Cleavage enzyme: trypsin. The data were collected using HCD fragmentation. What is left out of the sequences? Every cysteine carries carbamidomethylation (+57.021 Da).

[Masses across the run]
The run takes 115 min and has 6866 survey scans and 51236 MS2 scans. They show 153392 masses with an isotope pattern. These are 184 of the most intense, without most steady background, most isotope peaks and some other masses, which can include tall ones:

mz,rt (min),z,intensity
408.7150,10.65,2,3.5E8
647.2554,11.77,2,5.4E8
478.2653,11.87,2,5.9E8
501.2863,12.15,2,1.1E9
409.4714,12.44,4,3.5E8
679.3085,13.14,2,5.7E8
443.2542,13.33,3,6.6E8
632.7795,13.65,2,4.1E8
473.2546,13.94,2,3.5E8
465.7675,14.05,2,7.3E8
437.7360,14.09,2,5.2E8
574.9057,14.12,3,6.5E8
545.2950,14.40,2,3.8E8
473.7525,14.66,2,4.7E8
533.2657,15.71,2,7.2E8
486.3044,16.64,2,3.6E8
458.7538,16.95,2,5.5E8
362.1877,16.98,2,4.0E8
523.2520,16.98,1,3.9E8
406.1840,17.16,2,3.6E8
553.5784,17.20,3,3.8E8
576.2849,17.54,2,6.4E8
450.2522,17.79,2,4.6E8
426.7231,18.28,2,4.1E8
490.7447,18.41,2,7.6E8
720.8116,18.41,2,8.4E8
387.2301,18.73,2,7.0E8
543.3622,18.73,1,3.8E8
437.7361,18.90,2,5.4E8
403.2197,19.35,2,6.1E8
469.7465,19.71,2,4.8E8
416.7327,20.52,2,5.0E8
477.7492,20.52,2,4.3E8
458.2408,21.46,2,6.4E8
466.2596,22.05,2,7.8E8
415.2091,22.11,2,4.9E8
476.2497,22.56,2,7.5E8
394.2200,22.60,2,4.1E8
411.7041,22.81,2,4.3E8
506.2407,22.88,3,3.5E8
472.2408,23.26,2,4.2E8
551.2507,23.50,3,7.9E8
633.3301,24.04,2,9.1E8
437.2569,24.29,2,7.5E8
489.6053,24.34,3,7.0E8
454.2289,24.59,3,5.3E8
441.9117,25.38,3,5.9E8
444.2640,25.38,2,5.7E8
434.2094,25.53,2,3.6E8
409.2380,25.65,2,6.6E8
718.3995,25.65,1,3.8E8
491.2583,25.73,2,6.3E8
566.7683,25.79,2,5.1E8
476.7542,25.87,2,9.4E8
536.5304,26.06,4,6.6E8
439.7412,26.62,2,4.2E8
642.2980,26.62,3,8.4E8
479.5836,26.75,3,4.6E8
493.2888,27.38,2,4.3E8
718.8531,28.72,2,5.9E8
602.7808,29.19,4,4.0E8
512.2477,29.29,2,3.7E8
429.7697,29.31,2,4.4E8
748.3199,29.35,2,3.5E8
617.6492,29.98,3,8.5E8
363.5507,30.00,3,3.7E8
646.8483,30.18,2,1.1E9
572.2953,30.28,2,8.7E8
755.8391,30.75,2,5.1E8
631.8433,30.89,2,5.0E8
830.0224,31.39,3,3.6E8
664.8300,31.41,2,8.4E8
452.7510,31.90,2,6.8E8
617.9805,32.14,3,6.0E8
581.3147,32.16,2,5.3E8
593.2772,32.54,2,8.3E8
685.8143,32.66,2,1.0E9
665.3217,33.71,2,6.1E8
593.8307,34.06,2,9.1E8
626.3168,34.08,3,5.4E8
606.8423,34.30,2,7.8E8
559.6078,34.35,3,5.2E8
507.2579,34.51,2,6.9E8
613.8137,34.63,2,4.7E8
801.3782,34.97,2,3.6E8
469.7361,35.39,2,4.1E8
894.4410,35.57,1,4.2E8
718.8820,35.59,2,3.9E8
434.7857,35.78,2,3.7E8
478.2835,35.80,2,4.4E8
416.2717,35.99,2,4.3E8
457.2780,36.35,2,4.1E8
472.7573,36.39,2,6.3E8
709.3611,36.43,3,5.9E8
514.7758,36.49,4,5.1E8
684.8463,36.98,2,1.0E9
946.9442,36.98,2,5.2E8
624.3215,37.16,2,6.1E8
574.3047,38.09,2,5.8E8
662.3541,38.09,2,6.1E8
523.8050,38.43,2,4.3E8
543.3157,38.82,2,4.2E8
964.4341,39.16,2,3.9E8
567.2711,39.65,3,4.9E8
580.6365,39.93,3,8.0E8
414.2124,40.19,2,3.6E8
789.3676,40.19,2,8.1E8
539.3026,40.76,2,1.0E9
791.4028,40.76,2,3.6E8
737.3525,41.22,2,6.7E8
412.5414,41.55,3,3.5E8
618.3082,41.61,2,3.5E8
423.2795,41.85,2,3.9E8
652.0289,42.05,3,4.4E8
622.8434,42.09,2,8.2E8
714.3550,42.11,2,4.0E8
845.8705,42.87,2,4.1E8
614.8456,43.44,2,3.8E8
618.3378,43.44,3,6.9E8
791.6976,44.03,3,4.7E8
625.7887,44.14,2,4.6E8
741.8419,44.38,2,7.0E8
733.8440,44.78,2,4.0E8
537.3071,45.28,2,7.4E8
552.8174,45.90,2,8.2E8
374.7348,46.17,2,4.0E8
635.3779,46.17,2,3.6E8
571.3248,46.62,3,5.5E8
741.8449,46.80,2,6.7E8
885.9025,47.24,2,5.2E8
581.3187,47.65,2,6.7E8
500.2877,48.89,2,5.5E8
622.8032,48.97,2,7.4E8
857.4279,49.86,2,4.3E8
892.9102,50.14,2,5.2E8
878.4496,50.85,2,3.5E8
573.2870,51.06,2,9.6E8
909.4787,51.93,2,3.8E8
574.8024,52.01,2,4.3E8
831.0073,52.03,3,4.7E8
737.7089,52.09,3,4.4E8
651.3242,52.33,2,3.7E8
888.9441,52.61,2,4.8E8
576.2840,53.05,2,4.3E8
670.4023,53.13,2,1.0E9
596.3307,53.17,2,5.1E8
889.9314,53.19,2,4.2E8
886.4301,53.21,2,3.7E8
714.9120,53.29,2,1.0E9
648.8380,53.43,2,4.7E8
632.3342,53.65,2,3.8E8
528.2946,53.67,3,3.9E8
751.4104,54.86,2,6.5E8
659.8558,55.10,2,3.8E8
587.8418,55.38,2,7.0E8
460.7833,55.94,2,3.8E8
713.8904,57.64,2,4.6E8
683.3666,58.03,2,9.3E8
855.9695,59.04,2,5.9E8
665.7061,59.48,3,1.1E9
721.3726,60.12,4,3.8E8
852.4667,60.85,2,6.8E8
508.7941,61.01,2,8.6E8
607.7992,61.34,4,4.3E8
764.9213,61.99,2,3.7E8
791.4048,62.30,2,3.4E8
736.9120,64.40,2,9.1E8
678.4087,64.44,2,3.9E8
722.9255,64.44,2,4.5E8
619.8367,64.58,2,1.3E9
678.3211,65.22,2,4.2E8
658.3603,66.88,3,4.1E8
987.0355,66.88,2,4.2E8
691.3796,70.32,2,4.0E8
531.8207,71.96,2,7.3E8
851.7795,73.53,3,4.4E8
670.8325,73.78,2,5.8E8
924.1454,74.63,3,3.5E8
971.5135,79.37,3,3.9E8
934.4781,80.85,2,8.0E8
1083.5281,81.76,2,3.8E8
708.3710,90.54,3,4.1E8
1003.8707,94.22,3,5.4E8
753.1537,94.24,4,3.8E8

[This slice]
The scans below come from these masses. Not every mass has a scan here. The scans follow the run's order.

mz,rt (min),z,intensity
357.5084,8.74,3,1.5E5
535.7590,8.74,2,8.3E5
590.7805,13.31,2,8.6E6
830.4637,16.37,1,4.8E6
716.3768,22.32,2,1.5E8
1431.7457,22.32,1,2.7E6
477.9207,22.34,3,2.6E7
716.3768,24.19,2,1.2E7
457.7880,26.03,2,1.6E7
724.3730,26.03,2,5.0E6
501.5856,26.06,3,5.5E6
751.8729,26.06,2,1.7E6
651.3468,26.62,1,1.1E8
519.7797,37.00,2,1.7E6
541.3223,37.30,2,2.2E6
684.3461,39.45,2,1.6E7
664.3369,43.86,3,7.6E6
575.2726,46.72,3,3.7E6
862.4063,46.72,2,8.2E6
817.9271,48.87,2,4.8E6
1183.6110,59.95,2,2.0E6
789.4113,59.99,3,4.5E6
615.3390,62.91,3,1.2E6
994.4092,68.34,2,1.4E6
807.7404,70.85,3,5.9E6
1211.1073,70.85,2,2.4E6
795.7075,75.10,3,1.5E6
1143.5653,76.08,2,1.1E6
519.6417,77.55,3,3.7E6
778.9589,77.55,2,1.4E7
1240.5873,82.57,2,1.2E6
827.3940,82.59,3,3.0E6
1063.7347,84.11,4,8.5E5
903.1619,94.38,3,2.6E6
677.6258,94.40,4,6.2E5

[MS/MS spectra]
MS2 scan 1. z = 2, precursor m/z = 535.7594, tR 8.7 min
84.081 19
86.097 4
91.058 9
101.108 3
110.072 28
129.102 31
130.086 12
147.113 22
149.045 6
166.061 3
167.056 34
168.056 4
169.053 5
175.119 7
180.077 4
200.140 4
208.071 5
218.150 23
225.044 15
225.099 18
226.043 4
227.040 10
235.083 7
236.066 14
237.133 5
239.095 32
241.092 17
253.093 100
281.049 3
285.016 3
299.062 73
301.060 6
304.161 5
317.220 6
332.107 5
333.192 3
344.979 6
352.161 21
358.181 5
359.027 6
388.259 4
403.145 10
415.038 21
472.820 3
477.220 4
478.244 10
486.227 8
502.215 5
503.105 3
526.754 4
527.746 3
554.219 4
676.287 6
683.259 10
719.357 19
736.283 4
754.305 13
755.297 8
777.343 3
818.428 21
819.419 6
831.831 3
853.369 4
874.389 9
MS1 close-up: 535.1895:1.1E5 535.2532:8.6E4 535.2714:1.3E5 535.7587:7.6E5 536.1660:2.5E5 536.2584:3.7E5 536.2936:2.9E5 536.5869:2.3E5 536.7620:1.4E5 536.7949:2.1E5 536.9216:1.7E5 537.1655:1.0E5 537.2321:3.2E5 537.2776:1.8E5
Peaks accounted for: 84.08 is imm(K-17) | 101.11 is imm(K) | 110.07 is imm(H) | 129.10 is y_1-18 | 130.09 is y_1-17 | 147.11 is y_1 | 200.14 is y_2-18 | 218.15 is y_2 | 225.10 is a_2 | 235.08 is b_2-18 | 237.13 is int HV | 253.09 is b_2 | 317.22 is y_3 | 332.11 is int SDE | 352.16 is b_3 | 388.26 is y_4 | 403.15 is int SDEA | 478.24 is y_9^2 | 526.75 is prec-18^2 | 554.22 is b_5 | 683.26 is b_6 | 719.36 is y_7 | 736.28 is b_7-18 | 754.31 is b_7 | 818.43 is y_8 | 853.37 is b_8
Call: DHVSDEAVAK [high]

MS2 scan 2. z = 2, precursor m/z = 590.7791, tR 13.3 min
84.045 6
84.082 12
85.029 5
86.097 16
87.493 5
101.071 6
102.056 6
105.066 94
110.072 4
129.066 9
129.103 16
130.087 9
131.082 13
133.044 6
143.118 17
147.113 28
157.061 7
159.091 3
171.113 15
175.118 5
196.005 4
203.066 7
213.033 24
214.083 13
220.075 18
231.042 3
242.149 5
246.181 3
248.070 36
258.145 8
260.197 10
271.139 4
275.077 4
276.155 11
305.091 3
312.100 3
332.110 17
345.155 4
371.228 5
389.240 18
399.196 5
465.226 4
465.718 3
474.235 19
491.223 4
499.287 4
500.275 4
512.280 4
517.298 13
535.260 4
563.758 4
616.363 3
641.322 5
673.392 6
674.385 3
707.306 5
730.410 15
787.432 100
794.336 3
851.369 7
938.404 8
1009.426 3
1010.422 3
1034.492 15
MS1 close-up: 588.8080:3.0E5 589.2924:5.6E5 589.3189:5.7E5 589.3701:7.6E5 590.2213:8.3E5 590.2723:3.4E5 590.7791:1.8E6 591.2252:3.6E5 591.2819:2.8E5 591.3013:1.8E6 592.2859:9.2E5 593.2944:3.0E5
Peaks accounted for: 84.05 is imm(Q-17) | 86.10 is imm(L/I) | 101.07 is imm(Q) | 143.12 is a_2 | 171.11 is b_2 | 175.12 is y_1 | 242.15 is b_3 | 345.16 is y_6-18^2 | 535.26 is y_4 | 707.31 is y_6 | 794.34 is y_7 | 851.37 is y_8 | 938.40 is y_9 | 1009.43 is y_10 | 1010.42 is y_10+i
Call: GLASGSGDQTMR at M+1 [fairly high]

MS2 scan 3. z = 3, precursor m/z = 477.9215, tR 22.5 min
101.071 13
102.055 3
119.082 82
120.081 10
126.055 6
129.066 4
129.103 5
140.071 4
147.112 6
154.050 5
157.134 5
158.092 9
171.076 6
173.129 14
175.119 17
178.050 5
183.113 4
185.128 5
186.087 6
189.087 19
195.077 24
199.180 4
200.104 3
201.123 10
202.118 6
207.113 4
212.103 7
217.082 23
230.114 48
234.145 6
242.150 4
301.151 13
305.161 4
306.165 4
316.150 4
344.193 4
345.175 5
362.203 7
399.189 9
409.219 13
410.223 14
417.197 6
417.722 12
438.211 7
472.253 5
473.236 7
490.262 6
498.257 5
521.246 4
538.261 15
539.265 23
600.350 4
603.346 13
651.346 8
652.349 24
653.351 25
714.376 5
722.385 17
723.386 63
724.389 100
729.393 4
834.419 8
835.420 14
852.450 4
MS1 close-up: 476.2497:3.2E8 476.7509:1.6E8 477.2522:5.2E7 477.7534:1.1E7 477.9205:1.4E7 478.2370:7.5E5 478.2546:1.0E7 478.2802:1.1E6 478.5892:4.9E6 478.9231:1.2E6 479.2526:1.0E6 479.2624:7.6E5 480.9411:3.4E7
Peaks accounted for: 101.07 is imm(Q) | 102.06 is imm(E) | 129.10 is y_1-18 | 147.11 is y_1 | 189.09 is a_2 | 217.08 is b_2 | 234.15 is y_2 | 316.15 is b_3 | 344.19 is y_3-18 | 345.18 is y_3-17 | 362.20 is y_3 | 399.19 is b_4-18 | 417.20 is b_4 | 472.25 is y_4-18 | 473.24 is y_4-17 | 490.26 is y_4 | 498.26 is b_5-18 | 603.35 is y_5 | 714.38 is y_6-17
Call: SEVTVNAQLQQSK [high]

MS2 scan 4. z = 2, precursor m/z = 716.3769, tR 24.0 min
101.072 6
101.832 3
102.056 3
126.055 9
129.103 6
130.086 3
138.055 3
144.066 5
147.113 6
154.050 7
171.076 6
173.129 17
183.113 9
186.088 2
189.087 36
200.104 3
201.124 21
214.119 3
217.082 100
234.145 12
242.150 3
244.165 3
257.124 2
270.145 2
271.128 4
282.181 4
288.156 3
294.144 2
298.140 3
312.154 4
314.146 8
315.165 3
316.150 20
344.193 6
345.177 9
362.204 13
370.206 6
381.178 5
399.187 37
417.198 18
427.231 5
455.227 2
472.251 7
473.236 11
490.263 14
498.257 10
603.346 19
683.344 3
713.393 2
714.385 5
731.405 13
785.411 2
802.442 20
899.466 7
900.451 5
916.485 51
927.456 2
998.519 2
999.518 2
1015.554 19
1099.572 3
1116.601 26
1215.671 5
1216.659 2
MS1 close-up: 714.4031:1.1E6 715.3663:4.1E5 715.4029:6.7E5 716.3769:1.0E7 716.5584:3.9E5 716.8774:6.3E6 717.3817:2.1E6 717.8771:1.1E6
The same neutral mass as scan 3, in a different charge state, but 2 min later. Recurring here: scan 3's b_2, b_3, b_4, y_1, y_2, y_3, y_4 and y_5.
Peaks accounted for: 101.07 is imm(Q) | 102.06 is imm(E) | 129.10 is y_1-18 | 130.09 is y_1-17 | 147.11 is y_1 | 173.13 is int VT-28 | 183.11 is int VT-18 | 186.09 is int NA | 189.09 is a_2 | 200.10 is int AQ | 201.12 is int VT | 214.12 is int VN | 217.08 is b_2 | 234.15 is y_2 | 242.15 is int QL | 257.12 is int QQ | 288.16 is a_3 | 298.14 is b_3-18 | 314.15 is int NAQ | 315.17 is int TVN | 316.15 is b_3 | 344.19 is y_3-18 | 345.18 is y_3-17 | 362.20 is y_3 | 370.21 is int QLQ | 399.19 is b_4-18 | 417.20 is b_4 | 427.23 is int NAQL | 472.25 is y_4-18 | 473.24 is y_4-17 | 490.26 is y_4 | 498.26 is b_5-18 | 603.35 is y_5 | 713.39 is y_6-18 | 714.39 is y_6-17 | 731.41 is y_6 | 785.41 is y_7-17 | 802.44 is y_7 | 899.47 is y_8-17 | 916.49 is y_8 | 998.52 is y_9-17 | 999.52 is y_9-17+i | 1015.55 is y_9 | 1099.57 is y_10-17 | 1116.60 is y_10 | 1215.67 is y_11
Call: SEVTVNAQLQQSK [high]

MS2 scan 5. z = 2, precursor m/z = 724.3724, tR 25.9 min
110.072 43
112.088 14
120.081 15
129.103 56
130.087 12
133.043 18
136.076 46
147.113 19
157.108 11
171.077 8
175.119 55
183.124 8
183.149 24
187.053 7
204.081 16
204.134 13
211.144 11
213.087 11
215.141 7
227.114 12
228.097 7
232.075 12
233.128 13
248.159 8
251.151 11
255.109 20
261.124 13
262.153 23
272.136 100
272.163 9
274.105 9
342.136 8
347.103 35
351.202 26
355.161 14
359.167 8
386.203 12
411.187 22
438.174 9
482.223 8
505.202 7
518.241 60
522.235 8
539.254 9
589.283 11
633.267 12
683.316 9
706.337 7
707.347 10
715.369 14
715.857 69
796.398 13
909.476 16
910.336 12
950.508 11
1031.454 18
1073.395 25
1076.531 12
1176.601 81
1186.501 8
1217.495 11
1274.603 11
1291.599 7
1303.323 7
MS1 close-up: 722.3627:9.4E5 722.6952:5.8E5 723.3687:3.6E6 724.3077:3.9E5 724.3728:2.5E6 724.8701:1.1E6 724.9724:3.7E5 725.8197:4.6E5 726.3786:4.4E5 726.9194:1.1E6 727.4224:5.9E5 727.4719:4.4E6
Peaks accounted for: 112.09 is imm(R-17) | 136.08 is imm(Y) | 157.11 is y_1-18 | 175.12 is y_1 | 255.11 is b_2-17 | 272.14 is b_2 | 359.17 is y_3-17 | 522.24 is y_4-17 | 539.25 is y_4 | 683.32 is b_6 | 715.37 is prec-18^2 | 715.86 is prec-17^2 | 796.40 is b_7 | 909.48 is b_8 | 950.51 is y_8 | 1176.60 is y_10 | 1274.60 is y_11-17
Call: RDPENAILYSNR [high]

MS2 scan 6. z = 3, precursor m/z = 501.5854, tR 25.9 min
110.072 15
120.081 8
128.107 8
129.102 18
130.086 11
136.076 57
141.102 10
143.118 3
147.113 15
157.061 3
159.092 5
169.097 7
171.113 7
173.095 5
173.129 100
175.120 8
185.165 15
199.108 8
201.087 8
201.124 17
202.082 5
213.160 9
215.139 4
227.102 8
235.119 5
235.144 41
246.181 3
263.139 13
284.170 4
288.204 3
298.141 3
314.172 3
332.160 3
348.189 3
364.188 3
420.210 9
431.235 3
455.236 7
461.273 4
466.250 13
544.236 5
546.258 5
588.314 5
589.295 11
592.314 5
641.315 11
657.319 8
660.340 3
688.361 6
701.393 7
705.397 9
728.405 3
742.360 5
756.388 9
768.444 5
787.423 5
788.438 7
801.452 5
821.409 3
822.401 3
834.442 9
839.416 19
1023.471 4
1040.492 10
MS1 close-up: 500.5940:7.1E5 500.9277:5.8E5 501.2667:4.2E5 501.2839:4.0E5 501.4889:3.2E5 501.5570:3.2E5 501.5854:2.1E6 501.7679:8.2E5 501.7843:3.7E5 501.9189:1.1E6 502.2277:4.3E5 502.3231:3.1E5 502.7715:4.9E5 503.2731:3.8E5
Peaks accounted for: 110.07 is imm(H) | 129.10 is y_1-18 | 130.09 is y_1-17 | 136.08 is imm(Y) | 147.11 is y_1 | 159.09 is imm(W) | 171.11 is int PT-28 | 173.13 is a_2 | 199.11 is int PT | 201.12 is b_2 | 202.08 is int SN | 235.14 is int VY-28 | 263.14 is int VY | 284.17 is y_2 | 364.19 is b_3 | 420.21 is y_7^2 | 455.24 is y_4 | 641.32 is y_5 | 742.36 is y_6 | 821.41 is y_7-18 | 839.42 is y_7 | 1023.47 is y_9-17 | 1040.49 is y_9
Call: TVYVSNPTWGNHK [high]

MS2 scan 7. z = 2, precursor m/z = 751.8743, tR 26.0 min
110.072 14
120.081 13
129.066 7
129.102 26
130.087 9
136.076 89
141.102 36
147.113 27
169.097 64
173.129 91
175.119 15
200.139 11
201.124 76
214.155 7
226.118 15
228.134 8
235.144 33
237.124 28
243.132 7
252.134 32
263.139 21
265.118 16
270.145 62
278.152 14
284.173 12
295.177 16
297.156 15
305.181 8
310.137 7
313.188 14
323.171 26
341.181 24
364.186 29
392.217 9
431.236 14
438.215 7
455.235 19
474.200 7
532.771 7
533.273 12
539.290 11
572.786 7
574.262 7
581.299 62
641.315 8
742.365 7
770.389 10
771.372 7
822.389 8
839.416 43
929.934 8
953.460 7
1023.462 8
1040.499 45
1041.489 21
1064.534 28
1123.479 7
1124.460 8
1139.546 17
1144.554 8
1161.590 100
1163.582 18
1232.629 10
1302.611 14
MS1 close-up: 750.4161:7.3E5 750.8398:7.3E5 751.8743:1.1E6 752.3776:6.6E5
Same neutral mass as scan 6, in a different charge state and at about the same time. Shared peaks include that scan's b_3, y_1, y_2, y_4, y_5, y_6, y_7 and y_9.
Peaks accounted for: 110.07 is imm(H) | 129.10 is y_1-18 | 130.09 is y_1-17 | 136.08 is imm(Y) | 147.11 is y_1 | 173.13 is a_2 | 201.12 is b_2 | 284.17 is y_2 | 364.19 is b_3 | 438.22 is y_4-17 | 455.24 is y_4 | 641.32 is y_5 | 742.37 is y_6 | 822.39 is y_7-17 | 839.42 is y_7 | 953.46 is y_8 | 1023.46 is y_9-17 | 1040.50 is y_9 | 1139.55 is y_10 | 1302.61 is y_11
Call: TVYVSNPTWGNHK [high]

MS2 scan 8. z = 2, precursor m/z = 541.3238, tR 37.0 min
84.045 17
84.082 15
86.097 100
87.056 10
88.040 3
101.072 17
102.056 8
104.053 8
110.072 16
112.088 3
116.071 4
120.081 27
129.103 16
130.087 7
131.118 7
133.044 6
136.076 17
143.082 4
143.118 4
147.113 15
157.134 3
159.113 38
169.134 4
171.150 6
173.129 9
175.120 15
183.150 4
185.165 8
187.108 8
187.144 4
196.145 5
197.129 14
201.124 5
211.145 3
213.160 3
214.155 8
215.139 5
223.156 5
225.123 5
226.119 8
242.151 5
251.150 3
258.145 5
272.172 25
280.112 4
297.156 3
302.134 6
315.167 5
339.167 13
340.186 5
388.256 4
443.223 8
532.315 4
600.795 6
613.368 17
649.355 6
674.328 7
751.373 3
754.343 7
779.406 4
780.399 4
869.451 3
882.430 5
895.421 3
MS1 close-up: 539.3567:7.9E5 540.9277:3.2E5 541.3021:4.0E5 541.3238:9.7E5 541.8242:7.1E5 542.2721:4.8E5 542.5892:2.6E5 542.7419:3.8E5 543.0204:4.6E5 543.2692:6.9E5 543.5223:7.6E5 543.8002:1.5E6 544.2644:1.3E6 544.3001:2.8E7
Peaks accounted for: 84.05 is imm(Q-17) | 84.08 is imm(K-17) | 86.10 is imm(L/I) | 87.06 is imm(N) | 101.07 is a_1 | 129.10 is y_1-18 | 130.09 is y_1-17 | 147.11 is y_1 | 214.16 is a_2 | 225.12 is b_2-17 | 242.15 is b_2 | 258.15 is y_2-17 | 339.17 is b_3-17 | 388.26 is y_3 | 532.32 is prec-18^2 | 613.37 is y_5
Call: QLNLPQIQK [fairly high]

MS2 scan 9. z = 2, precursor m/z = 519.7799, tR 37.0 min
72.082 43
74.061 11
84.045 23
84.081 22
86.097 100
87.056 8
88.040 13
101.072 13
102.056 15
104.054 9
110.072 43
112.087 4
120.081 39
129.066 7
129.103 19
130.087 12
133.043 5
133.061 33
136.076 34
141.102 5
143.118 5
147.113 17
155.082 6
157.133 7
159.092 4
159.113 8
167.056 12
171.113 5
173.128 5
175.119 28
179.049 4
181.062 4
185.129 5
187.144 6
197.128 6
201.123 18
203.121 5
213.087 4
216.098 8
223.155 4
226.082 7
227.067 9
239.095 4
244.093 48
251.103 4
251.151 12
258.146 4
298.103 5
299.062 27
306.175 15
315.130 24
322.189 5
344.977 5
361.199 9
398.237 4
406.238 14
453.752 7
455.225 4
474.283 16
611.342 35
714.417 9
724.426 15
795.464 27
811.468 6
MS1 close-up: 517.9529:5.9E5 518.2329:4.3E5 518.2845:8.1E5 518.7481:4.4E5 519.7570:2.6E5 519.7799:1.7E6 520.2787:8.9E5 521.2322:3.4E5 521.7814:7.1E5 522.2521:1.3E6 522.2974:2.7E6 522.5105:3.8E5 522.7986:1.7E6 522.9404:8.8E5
Peaks accounted for: 84.05 is imm(Q-17) | 86.10 is imm(L/I) | 88.04 is a_1 | 101.07 is imm(Q) | 110.07 is imm(H) | 112.09 is imm(R-17) | 157.13 is int AI-28 | 159.09 is imm(W) | 175.12 is y_1 | 185.13 is int AI | 216.10 is a_2 | 223.16 is int IH-28 | 226.08 is b_2-18 | 227.07 is b_2-17 | 244.09 is b_2 | 251.15 is int IH | 298.10 is b_3-17 | 306.18 is y_4^2 | 315.13 is b_3 | 322.19 is int AIH | 361.20 is y_2 | 398.24 is y_6^2 | 453.75 is y_7-17^2 | 474.28 is y_3 | 611.34 is y_4 | 724.43 is y_5 | 795.46 is y_6
Call: DQAIHLWR [high]

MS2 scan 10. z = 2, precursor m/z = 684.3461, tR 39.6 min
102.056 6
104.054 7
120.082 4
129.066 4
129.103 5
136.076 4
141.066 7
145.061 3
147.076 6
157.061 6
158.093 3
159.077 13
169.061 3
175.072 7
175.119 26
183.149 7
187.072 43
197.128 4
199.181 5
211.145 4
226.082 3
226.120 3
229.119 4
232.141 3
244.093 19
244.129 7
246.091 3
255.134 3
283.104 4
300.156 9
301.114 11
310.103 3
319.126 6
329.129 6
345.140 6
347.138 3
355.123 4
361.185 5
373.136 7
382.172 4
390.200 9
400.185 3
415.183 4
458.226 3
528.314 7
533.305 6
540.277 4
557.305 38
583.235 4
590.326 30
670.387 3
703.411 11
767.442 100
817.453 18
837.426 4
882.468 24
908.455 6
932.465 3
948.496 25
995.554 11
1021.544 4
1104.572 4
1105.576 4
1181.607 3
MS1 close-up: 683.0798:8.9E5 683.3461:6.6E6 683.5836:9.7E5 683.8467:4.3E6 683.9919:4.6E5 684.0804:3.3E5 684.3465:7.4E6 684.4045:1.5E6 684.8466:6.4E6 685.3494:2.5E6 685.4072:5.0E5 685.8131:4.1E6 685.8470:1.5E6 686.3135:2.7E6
Peaks accounted for: 102.06 is imm(E) | 158.09 is y_1-17 | 159.08 is a_2 | 169.06 is b_2-18 | 175.12 is y_1 | 183.15 is int PI-28 | 187.07 is b_2 | 197.13 is int PV | 211.15 is int PI | 226.08 is b_3-18 | 229.12 is int LD | 244.09 is b_3 | 300.16 is int GEL | 345.14 is a_4 | 355.12 is b_4-18 | 361.19 is y_3 | 373.14 is b_4 | 415.18 is int GELD | 540.28 is y_5-17 | 557.31 is y_5 | 583.24 is b_6-18 | 670.39 is y_6 | 767.44 is y_7 | 882.47 is y_8 | 995.55 is y_9
Call: GEGELDPIPVADR [high]

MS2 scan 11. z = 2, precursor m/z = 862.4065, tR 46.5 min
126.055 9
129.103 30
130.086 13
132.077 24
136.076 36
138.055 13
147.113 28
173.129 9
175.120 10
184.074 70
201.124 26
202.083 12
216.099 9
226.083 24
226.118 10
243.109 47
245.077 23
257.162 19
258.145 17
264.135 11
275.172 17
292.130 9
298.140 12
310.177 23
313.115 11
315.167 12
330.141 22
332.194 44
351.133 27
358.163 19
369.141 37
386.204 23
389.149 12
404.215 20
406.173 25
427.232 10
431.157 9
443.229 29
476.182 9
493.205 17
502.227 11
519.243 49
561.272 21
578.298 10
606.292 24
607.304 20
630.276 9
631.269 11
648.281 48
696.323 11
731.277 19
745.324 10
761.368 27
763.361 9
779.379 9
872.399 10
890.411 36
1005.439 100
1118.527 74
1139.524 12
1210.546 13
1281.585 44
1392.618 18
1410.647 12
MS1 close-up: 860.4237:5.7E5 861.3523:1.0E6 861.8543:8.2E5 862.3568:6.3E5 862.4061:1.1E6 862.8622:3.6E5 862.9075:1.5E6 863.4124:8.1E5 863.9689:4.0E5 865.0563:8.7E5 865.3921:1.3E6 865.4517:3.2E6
Peaks accounted for: 129.10 is y_1-18 | 130.09 is y_1-17 | 136.08 is imm(Y) | 147.11 is y_1 | 173.13 is a_2 | 184.07 is int SN-18 | 201.12 is b_2 | 202.08 is int SN | 243.11 is int NQ | 245.08 is int DE | 257.16 is y_2-18 | 258.15 is y_2-17 | 264.14 is int QY-28 | 275.17 is y_2 | 292.13 is int QY | 298.14 is b_3-17 | 315.17 is b_3 | 330.14 is int SNQ | 358.16 is int IDE | 386.20 is y_3-18 | 404.22 is y_3 | 406.17 is int NQY | 443.23 is b_4 | 493.21 is int SNQY | 519.24 is y_4 | 578.30 is a_5 | 606.29 is b_5 | 630.28 is y_5-18 | 648.28 is y_5 | 696.32 is y_11-18^2 | 761.37 is y_6 | 872.40 is y_7-18 | 890.41 is y_7 | 1005.44 is y_8 | 1118.53 is y_9 | 1281.59 is y_10 | 1392.62 is y_11-17
Call: LSNQYIDEIEDEQK [high]

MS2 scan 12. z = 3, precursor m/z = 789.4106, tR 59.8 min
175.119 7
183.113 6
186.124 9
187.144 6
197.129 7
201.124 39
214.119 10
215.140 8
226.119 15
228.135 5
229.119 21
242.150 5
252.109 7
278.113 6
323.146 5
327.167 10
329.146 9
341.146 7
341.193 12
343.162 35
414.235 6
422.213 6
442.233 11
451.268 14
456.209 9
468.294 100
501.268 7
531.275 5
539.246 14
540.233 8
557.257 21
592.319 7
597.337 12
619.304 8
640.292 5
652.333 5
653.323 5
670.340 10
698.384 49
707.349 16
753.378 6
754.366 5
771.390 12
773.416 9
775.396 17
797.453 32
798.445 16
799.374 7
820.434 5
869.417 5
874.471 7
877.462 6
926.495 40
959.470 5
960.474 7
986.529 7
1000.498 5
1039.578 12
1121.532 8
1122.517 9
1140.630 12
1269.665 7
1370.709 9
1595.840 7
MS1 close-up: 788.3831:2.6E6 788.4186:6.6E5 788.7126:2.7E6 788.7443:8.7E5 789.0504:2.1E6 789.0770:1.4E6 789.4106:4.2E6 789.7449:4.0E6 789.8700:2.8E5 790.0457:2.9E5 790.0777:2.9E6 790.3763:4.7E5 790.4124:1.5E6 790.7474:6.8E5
Peaks accounted for: 175.12 is y_1 | 186.12 is y_3^2 | 187.14 is int IT-28 | 197.13 is int PV | 201.12 is a_2 | 214.12 is int NV | 215.14 is int IT | 226.12 is int PQ | 228.14 is int LN | 229.12 is b_2 | 327.17 is int TPQ | 329.15 is int NVD | 343.16 is b_3 | 414.24 is a_4 | 442.23 is b_4 | 451.27 is y_4-17 | 456.21 is int PQTE | 468.29 is y_4 | 539.25 is b_5-18 | 540.23 is b_5-17 | 557.26 is b_5 | 597.34 is y_5 | 652.33 is b_6-18 | 670.34 is b_6 | 698.38 is y_6 | 753.38 is b_7-18 | 754.37 is b_7-17 | 771.39 is b_7 | 797.45 is y_7 | 926.50 is y_8 | 1039.58 is y_9 | 1140.63 is y_10 | 1269.67 is y_11 | 1370.71 is y_12 | 1595.84 is y_14
Call: DLNVDITPQTETLEVTEPPVR [high]
Looks chimeric with: HNAVGIDLGTTYSCVGVFMHGK [z=3] - 252.11 is b_2 | 323.15 is b_3 | 341.19 is y_3 | 422.21 is b_4 | 592.32 is b_6 | 619.30 is y_5 | 707.35 is b_7 | 775.40 is y_7 | 820.43 is b_8

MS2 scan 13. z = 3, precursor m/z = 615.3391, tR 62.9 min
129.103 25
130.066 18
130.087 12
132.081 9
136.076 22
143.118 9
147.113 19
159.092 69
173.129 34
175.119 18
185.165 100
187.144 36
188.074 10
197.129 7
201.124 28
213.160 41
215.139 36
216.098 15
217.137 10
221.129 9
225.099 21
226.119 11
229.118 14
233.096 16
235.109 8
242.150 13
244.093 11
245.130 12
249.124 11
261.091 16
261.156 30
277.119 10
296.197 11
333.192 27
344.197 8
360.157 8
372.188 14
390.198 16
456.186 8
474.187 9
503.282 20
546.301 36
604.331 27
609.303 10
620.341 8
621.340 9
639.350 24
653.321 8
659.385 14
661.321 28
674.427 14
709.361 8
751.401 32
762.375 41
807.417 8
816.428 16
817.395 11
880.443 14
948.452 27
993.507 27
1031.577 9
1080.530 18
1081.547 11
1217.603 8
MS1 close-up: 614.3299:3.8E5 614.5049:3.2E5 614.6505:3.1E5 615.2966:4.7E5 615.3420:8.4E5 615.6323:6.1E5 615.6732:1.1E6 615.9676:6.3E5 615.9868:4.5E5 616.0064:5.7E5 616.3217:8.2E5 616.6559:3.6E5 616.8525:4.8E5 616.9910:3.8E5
Peaks accounted for: 129.10 is y_1-18 | 130.09 is y_1-17 | 147.11 is y_1 | 159.09 is imm(W) | 185.17 is a_2 | 213.16 is b_2 | 296.20 is b_3-18 | 333.19 is y_2 | 609.30 is y_10^2 | 620.34 is y_5 | 661.32 is int PFETSV | 709.36 is y_12^2 | 807.42 is y_14-18^2 | 816.43 is y_14^2 | 993.51 is y_8 | 1080.53 is y_9 | 1217.60 is y_10
Call: LVTLLSHSPFETSVWK [high]

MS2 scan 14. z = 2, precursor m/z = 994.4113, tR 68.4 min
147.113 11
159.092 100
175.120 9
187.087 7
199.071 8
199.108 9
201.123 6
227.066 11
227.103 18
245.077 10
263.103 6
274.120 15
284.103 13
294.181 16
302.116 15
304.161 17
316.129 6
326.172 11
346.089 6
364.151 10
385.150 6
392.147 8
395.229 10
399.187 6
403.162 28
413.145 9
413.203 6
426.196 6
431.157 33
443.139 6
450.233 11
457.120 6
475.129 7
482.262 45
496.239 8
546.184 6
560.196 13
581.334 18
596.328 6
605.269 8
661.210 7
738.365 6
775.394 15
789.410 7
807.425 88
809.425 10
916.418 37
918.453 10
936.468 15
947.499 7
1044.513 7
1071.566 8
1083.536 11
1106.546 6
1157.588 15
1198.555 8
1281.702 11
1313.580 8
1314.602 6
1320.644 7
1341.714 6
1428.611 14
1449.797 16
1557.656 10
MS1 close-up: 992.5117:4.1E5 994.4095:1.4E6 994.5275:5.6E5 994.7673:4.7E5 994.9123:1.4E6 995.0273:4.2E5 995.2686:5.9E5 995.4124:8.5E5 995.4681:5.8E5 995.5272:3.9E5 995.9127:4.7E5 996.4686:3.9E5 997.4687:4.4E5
Peaks accounted for: 147.11 is y_1 | 159.09 is imm(W) | 199.11 is int EP-28 | 227.07 is b_2-18 | 227.10 is int EP | 245.08 is b_2 | 263.10 is int DF | 274.12 is int DW-28 | 294.18 is y_2 | 302.12 is int DW | 316.13 is int WE | 326.17 is int PEV | 346.09 is int DDD | 392.15 is int DFE | 395.23 is y_3 | 403.16 is a_3 | 413.15 is b_3-18 | 413.20 is int PEVS | 431.16 is b_3 | 475.13 is int EDDD | 482.26 is y_4 | 546.18 is int DWED | 560.20 is b_4 | 581.33 is y_5 | 789.41 is y_7-18 | 807.43 is y_7 | 918.45 is y_8-18 | 936.47 is y_8 | 1083.54 is y_9 | 1198.56 is y_10 | 1313.58 is y_11 | 1428.61 is y_12 | 1557.66 is y_13
Call: [+42.0106]-SDWEDDDFEPEVSTFK [high]
Looks chimeric with: GIAELAIYPAVDPLDSTSR [z=2] - 175.12 is y_1 | 450.23 is y_4 | 775.39 is y_7 | 1157.59 is y_11 | 1320.64 is y_12

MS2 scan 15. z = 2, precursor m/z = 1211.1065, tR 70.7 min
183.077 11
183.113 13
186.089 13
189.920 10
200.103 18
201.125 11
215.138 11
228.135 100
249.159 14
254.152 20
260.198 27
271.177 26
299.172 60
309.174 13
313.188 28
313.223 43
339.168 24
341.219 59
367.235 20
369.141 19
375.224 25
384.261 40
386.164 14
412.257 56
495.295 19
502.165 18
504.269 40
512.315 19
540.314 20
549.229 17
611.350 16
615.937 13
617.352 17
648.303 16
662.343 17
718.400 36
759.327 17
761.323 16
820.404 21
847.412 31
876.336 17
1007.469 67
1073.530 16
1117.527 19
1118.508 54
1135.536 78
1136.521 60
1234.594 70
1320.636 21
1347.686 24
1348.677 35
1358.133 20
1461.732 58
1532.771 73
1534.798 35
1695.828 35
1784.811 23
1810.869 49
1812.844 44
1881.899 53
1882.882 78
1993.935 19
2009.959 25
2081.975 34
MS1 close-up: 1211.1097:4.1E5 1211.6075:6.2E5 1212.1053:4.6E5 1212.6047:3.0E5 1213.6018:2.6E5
Peaks accounted for: 186.09 is int AN | 200.10 is int AQ | 215.14 is int TL | 228.14 is b_3 | 260.20 is y_2 | 299.17 is int ANL | 313.19 is int LAQ | 313.22 is a_4 | 341.22 is b_4 | 375.22 is y_3 | 384.26 is a_5 | 412.26 is b_5 | 504.27 is y_4 | 540.31 is b_6 | 611.35 is b_7 | 617.35 is y_5 | 718.40 is y_6 | 1007.47 is y_8 | 1117.53 is y_9-18 | 1118.51 is y_9-17 | 1135.54 is y_9 | 1234.59 is y_10 | 1347.69 is y_11 | 1461.73 is y_12 | 1532.77 is y_13 | 1695.83 is y_14 | 1810.87 is y_15 | 1881.90 is y_16 | 2009.96 is y_17
Call: GGLLAQADYANLVQCETLEDLK [high]

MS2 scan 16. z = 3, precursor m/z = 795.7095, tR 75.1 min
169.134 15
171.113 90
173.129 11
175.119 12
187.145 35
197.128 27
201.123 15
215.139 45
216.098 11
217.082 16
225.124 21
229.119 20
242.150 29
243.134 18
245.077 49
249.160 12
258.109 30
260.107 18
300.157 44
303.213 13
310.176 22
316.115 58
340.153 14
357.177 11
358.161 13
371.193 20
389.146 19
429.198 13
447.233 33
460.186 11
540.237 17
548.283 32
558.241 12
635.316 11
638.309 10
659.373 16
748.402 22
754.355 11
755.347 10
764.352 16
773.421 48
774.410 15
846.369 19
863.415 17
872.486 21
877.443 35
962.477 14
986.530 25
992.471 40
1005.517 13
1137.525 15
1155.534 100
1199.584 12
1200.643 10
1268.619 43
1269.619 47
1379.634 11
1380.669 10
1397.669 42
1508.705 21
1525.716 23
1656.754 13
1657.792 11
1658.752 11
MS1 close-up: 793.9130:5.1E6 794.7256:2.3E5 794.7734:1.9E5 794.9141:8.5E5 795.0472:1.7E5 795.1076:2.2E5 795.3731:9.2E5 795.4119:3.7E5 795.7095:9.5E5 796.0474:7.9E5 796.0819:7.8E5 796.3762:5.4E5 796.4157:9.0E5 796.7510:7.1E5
Peaks accounted for: 171.11 is b_2 | 300.16 is b_3 | 310.18 is y_2 | 316.12 is int DEA | 340.15 is int ELD-18 | 358.16 is int ELD | 371.19 is int QEI | 389.15 is int MQE | 429.20 is int LDEA | 447.23 is y_3 | 460.19 is int EAMQ | 548.28 is y_4 | 748.40 is y_6 | 754.36 is y_12-18^2 | 877.44 is y_7 | 992.47 is y_8 | 1137.53 is y_9-18 | 1155.53 is y_9 | 1268.62 is y_10 | 1269.62 is y_10+i | 1397.67 is y_11 | 1508.71 is y_12-17 | 1525.72 is y_12 | 1656.75 is y_13
Call: GIELDEAMQEIYDESLTHYK at M+1 [high]

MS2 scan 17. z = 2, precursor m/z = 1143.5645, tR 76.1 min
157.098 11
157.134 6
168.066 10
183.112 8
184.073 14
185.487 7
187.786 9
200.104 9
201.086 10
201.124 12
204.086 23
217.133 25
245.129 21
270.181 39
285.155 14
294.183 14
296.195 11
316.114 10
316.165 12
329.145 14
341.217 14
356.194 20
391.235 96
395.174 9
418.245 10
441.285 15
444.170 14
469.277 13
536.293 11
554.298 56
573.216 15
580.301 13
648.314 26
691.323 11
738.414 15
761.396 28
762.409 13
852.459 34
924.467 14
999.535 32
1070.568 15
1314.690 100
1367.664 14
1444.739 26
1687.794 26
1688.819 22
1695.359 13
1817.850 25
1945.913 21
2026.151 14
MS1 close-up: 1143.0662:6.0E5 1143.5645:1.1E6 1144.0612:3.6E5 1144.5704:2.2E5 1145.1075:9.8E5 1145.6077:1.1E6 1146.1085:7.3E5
Peaks accounted for: 157.10 is b_2 | 200.10 is int AGA | 201.09 is int AE | 217.13 is int PF-28 | 245.13 is int PF | 270.18 is b_3 | 294.18 is y_2 | 316.11 is int AED | 316.17 is int PFA | 329.15 is int AGAE | 341.22 is b_4 | 391.24 is y_3 | 441.29 is a_6 | 469.28 is b_6 | 554.30 is y_4 | 580.30 is b_7-18 | 738.41 is y_6 | 852.46 is y_8 | 999.54 is y_9 | 1070.57 is y_10 | 1314.69 is y_12 | 1687.79 is y_15
Call: GVIAGAEDEEPFAFGGAIYPFK at M+1 [high]

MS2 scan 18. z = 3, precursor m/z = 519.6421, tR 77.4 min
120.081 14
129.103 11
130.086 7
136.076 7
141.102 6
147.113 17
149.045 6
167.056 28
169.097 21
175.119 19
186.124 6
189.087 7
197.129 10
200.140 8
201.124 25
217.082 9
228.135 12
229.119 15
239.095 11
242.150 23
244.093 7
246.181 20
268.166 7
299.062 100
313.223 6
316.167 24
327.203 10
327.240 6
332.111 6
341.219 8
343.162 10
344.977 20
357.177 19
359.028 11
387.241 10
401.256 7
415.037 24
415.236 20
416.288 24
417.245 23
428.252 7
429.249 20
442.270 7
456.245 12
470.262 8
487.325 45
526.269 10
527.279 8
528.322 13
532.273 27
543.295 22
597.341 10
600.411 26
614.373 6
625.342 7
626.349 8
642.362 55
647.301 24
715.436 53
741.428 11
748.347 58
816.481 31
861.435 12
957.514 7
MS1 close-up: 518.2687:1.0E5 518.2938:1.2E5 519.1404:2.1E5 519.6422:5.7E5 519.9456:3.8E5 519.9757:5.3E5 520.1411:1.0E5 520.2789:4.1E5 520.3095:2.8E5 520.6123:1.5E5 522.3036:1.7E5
Peaks accounted for: 120.08 is imm(F) | 129.10 is y_1-18 | 130.09 is y_1-17 | 147.11 is y_1 | 197.13 is b_2 | 242.15 is int IAG | 246.18 is y_2 | 268.17 is b_3 | 316.17 is int PAF | 327.20 is int LNV | 341.22 is int AGLV | 357.18 is int DIAG | 387.24 is a_4 | 415.24 is b_4 | 416.29 is y_4 | 428.25 is int LNVT | 429.25 is int PAFL | 487.33 is y_5 | 528.32 is b_5 | 543.30 is int PAFLN | 600.41 is y_6 | 625.34 is b_6-17 | 642.36 is b_6 | 715.44 is y_7 | 741.43 is b_7 | 816.48 is y_8 | 957.51 is b_9
Call: VPAFLNVTDIAGLVK [high]

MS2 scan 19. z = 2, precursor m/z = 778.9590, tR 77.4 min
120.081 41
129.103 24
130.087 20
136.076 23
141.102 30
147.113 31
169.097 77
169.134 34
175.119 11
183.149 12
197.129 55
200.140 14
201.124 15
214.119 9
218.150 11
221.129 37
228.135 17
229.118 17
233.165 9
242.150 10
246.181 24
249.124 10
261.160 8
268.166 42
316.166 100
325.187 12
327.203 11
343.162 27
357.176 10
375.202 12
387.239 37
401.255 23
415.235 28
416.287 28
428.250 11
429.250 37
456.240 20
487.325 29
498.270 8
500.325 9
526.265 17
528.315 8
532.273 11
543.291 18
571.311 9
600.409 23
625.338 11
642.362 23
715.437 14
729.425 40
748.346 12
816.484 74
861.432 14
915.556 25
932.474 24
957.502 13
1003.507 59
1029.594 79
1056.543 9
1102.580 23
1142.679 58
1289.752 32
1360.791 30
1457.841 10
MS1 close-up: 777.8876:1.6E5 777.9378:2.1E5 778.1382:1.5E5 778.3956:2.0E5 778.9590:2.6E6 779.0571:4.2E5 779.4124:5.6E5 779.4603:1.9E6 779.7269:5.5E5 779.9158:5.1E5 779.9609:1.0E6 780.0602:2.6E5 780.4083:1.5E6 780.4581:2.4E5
The same neutral mass as scan 18, at another charge and at about the same time. Shared peaks include that scan's b_9, y_1, y_2, y_4, y_5, y_6, y_7 and y_8.
Peaks accounted for: 120.08 is imm(F) | 129.10 is y_1-18 | 130.09 is y_1-17 | 141.10 is int PA-28 | 147.11 is y_1 | 169.10 is int PA | 169.13 is a_2 | 197.13 is b_2 | 200.14 is int LN-28 | 201.12 is int VT | 214.12 is int NV | 228.14 is int LN | 229.12 is int DI | 233.17 is int FL-28 | 242.15 is int IAG | 246.18 is y_2 | 261.16 is int FL | 268.17 is b_3 | 316.17 is int PAF | 327.20 is int LNV | 357.18 is int DIAG | 375.20 is int FLN | 387.24 is a_4 | 415.24 is b_4 | 416.29 is y_4 | 428.25 is int LNVT | 429.25 is int PAFL | 487.33 is y_5 | 500.33 is a_5 | 528.32 is b_5 | 543.29 is int PAFLN | 600.41 is y_6 | 625.34 is b_6-17 | 642.36 is b_6 | 715.44 is y_7 | 729.43 is y_14^2 | 816.48 is y_8 | 915.56 is y_9 | 957.50 is b_9 | 1029.59 is y_10 | 1142.68 is y_11 | 1289.75 is y_12 | 1360.79 is y_13 | 1457.84 is y_14
Call: VPAFLNVTDIAGLVK [high]

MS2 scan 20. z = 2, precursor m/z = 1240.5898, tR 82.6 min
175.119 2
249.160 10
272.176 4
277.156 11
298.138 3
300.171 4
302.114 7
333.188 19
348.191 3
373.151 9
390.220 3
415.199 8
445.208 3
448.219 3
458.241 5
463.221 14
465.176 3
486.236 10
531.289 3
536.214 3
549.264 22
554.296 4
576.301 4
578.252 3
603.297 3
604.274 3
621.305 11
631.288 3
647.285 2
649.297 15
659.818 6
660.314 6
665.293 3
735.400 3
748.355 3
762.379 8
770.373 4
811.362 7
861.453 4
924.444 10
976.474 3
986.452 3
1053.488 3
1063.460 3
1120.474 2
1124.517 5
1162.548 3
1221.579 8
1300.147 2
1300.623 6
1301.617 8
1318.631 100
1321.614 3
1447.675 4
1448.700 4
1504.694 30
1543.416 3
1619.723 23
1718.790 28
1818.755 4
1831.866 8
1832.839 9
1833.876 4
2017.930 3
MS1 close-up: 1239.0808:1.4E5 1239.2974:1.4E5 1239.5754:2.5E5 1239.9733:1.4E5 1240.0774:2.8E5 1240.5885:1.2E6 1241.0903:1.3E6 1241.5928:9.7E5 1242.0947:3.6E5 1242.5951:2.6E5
Peaks accounted for: 175.12 is y_1 | 249.16 is a_2 | 272.18 is int WI-28 | 277.16 is b_2 | 298.14 is int PAE | 300.17 is int WI | 302.11 is int DW | 333.19 is y_3 | 348.19 is b_3 | 373.15 is int ADW | 415.20 is int DWI | 445.21 is b_4-18 | 448.22 is y_4 | 463.22 is b_4 | 486.24 is int LADW | 549.26 is y_5 | 621.31 is a_5 | 631.29 is b_5-18 | 649.30 is b_5 | 659.82 is y_12^2 | 660.31 is y_12^2+i | 762.38 is b_6 | 811.36 is y_7 | 861.45 is b_7 | 924.44 is y_8 | 976.47 is b_8 | 1053.49 is y_9 | 1124.52 is y_10 | 1162.55 is b_10 | 1221.58 is y_11 | 1300.62 is y_12-18 | 1301.62 is y_12-18+i | 1318.63 is y_12 | 1447.68 is y_13 | 1504.69 is y_14 | 1619.72 is y_15 | 1718.79 is y_16 | 1831.87 is y_17
Call: YLADWIVDGEPPAELFDTDASR [high]

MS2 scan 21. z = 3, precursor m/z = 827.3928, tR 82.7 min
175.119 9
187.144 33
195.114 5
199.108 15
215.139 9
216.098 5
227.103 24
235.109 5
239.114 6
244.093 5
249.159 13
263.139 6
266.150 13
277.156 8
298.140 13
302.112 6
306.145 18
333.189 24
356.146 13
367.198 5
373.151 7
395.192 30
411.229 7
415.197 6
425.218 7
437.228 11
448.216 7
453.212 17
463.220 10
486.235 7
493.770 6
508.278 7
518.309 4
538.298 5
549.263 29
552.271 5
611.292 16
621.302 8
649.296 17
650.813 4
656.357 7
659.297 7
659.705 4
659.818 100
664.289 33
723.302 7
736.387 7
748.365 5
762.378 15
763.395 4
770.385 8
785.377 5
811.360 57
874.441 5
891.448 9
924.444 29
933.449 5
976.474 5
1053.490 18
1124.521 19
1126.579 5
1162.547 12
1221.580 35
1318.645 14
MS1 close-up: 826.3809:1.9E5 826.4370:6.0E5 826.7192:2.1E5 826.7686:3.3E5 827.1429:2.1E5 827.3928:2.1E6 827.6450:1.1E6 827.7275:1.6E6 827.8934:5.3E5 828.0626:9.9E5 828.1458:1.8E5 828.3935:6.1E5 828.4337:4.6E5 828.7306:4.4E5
Same neutral mass as scan 20, in a different charge state and at about the same time. The peaks in common include that scan's y_4, y_5, y_7, y_8, y_9, y_10, y_11 and y_12^2.
Peaks accounted for: 175.12 is y_1 | 195.11 is int PP | 199.11 is int EP-28 | 216.10 is y_4-17^2 | 227.10 is int EP | 249.16 is a_2 | 266.15 is int PPA | 277.16 is b_2 | 298.14 is int PAE | 302.11 is int DW | 333.19 is y_3 | 373.15 is int ADW | 395.19 is int EPPA | 415.20 is int DWI | 448.22 is y_4 | 463.22 is b_4 | 486.24 is int LADW | 508.28 is int PPAEL | 549.26 is y_5 | 611.29 is y_11^2 | 621.30 is a_5 | 649.30 is b_5 | 650.81 is y_12-18^2 | 659.82 is y_12^2 | 664.29 is y_6 | 762.38 is b_6 | 811.36 is y_7 | 924.44 is y_8 | 976.47 is b_8 | 1053.49 is y_9 | 1124.52 is y_10 | 1162.55 is b_10 | 1221.58 is y_11
Call: YLADWIVDGEPPAELFDTDASR [high]

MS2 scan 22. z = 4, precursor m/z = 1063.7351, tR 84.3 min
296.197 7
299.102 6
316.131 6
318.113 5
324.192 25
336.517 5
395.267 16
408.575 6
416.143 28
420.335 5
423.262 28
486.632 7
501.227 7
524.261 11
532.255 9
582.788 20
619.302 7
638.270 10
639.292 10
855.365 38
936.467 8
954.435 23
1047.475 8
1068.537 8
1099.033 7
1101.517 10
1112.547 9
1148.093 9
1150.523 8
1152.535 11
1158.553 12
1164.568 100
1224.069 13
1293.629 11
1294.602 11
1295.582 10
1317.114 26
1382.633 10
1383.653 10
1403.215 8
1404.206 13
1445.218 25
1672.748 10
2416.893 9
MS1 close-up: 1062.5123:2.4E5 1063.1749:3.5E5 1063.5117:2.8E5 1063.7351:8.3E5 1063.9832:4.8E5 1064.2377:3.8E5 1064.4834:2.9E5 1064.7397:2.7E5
Peaks accounted for: 416.14 is b_4 | 524.26 is y_3 | 582.79 is y_9^2 | 639.29 is y_4 | 855.37 is y_6 | 954.44 is y_7 | 1150.52 is y_29^3 | 1164.57 is y_9 | 1293.63 is y_10
Call: DANDITNGGEITLCDTDPNHYVGNIAWEPLVSEDYWR at M+2 [very low]; else DANDITN[+0.9840]GGEITLCDTDPNHYVGNIAWEPLVSEDYWR at M+1 [very low]

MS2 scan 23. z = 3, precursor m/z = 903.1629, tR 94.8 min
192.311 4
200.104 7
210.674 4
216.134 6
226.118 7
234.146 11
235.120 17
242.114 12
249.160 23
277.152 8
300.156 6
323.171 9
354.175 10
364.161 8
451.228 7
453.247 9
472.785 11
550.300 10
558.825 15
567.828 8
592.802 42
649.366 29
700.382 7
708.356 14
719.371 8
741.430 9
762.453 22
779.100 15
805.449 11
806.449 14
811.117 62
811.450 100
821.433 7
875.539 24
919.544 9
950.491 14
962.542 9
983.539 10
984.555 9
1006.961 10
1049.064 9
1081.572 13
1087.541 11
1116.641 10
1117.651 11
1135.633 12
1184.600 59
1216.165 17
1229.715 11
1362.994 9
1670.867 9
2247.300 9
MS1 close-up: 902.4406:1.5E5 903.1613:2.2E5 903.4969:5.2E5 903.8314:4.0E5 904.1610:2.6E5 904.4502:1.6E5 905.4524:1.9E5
Peaks accounted for: 216.13 is y_2-18 | 226.12 is int PGA | 234.15 is y_2 | 249.16 is a_2 | 277.15 is b_2 | 323.17 is int PPGA | 354.18 is int PGAQ | 364.16 is int PHE | 451.23 is int PPGAQ | 453.25 is b_4-18 | 550.30 is int PPGAQV | 592.80 is y_10^2 | 708.36 is y_6 | 719.37 is int PHEILE | 811.12 is y_23^3 | 811.45 is y_23^3+i | 821.43 is y_7 | 950.49 is y_8 | 1087.54 is y_9 | 1184.60 is y_10 | 1216.17 is y_23^2
Call: YLPPGAQVVLLSATLPHEILEMTSK [fairly high]

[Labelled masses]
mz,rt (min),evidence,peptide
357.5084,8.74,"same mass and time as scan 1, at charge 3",DHVSDEAVAK
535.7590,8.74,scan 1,DHVSDEAVAK
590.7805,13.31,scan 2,GLASGSGDQTMR at M+1
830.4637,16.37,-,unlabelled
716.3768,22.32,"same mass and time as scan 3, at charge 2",SEVTVNAQLQQSK
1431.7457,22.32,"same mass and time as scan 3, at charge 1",SEVTVNAQLQQSK
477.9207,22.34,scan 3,SEVTVNAQLQQSK
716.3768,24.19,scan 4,SEVTVNAQLQQSK
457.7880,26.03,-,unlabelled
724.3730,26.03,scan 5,RDPENAILYSNR
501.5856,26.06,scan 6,TVYVSNPTWGNHK
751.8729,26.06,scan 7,TVYVSNPTWGNHK
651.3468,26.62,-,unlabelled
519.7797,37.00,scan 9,DQAIHLWR
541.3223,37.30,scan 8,QLNLPQIQK
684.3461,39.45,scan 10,GEGELDPIPVADR
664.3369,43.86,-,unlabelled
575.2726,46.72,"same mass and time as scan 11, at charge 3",LSNQYIDEIEDEQK
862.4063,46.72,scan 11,LSNQYIDEIEDEQK
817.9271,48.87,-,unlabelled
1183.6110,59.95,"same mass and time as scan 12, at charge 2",DLNVDITPQTETLEVTEPPVR
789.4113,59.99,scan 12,DLNVDITPQTETLEVTEPPVR
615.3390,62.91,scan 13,LVTLLSHSPFETSVWK
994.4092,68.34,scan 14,[+42.0106]-SDWEDDDFEPEVSTFK
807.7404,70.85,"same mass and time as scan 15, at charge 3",GGLLAQADYANLVQCETLEDLK
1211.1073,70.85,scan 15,GGLLAQADYANLVQCETLEDLK
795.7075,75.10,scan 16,GIELDEAMQEIYDESLTHYK at M+1
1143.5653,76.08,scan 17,GVIAGAEDEEPFAFGGAIYPFK at M+1
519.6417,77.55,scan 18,VPAFLNVTDIAGLVK
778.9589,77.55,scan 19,VPAFLNVTDIAGLVK
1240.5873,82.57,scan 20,YLADWIVDGEPPAELFDTDASR
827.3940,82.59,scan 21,YLADWIVDGEPPAELFDTDASR
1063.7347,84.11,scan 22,DANDITNGGEITLCDTDPNHYVGNIAWEPLVSEDYWR at M+2 (only a guess)
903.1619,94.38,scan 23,YLPPGAQVVLLSATLPHEILEMTSK
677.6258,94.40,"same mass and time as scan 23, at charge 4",YLPPGAQVVLLSATLPHEILEMTSK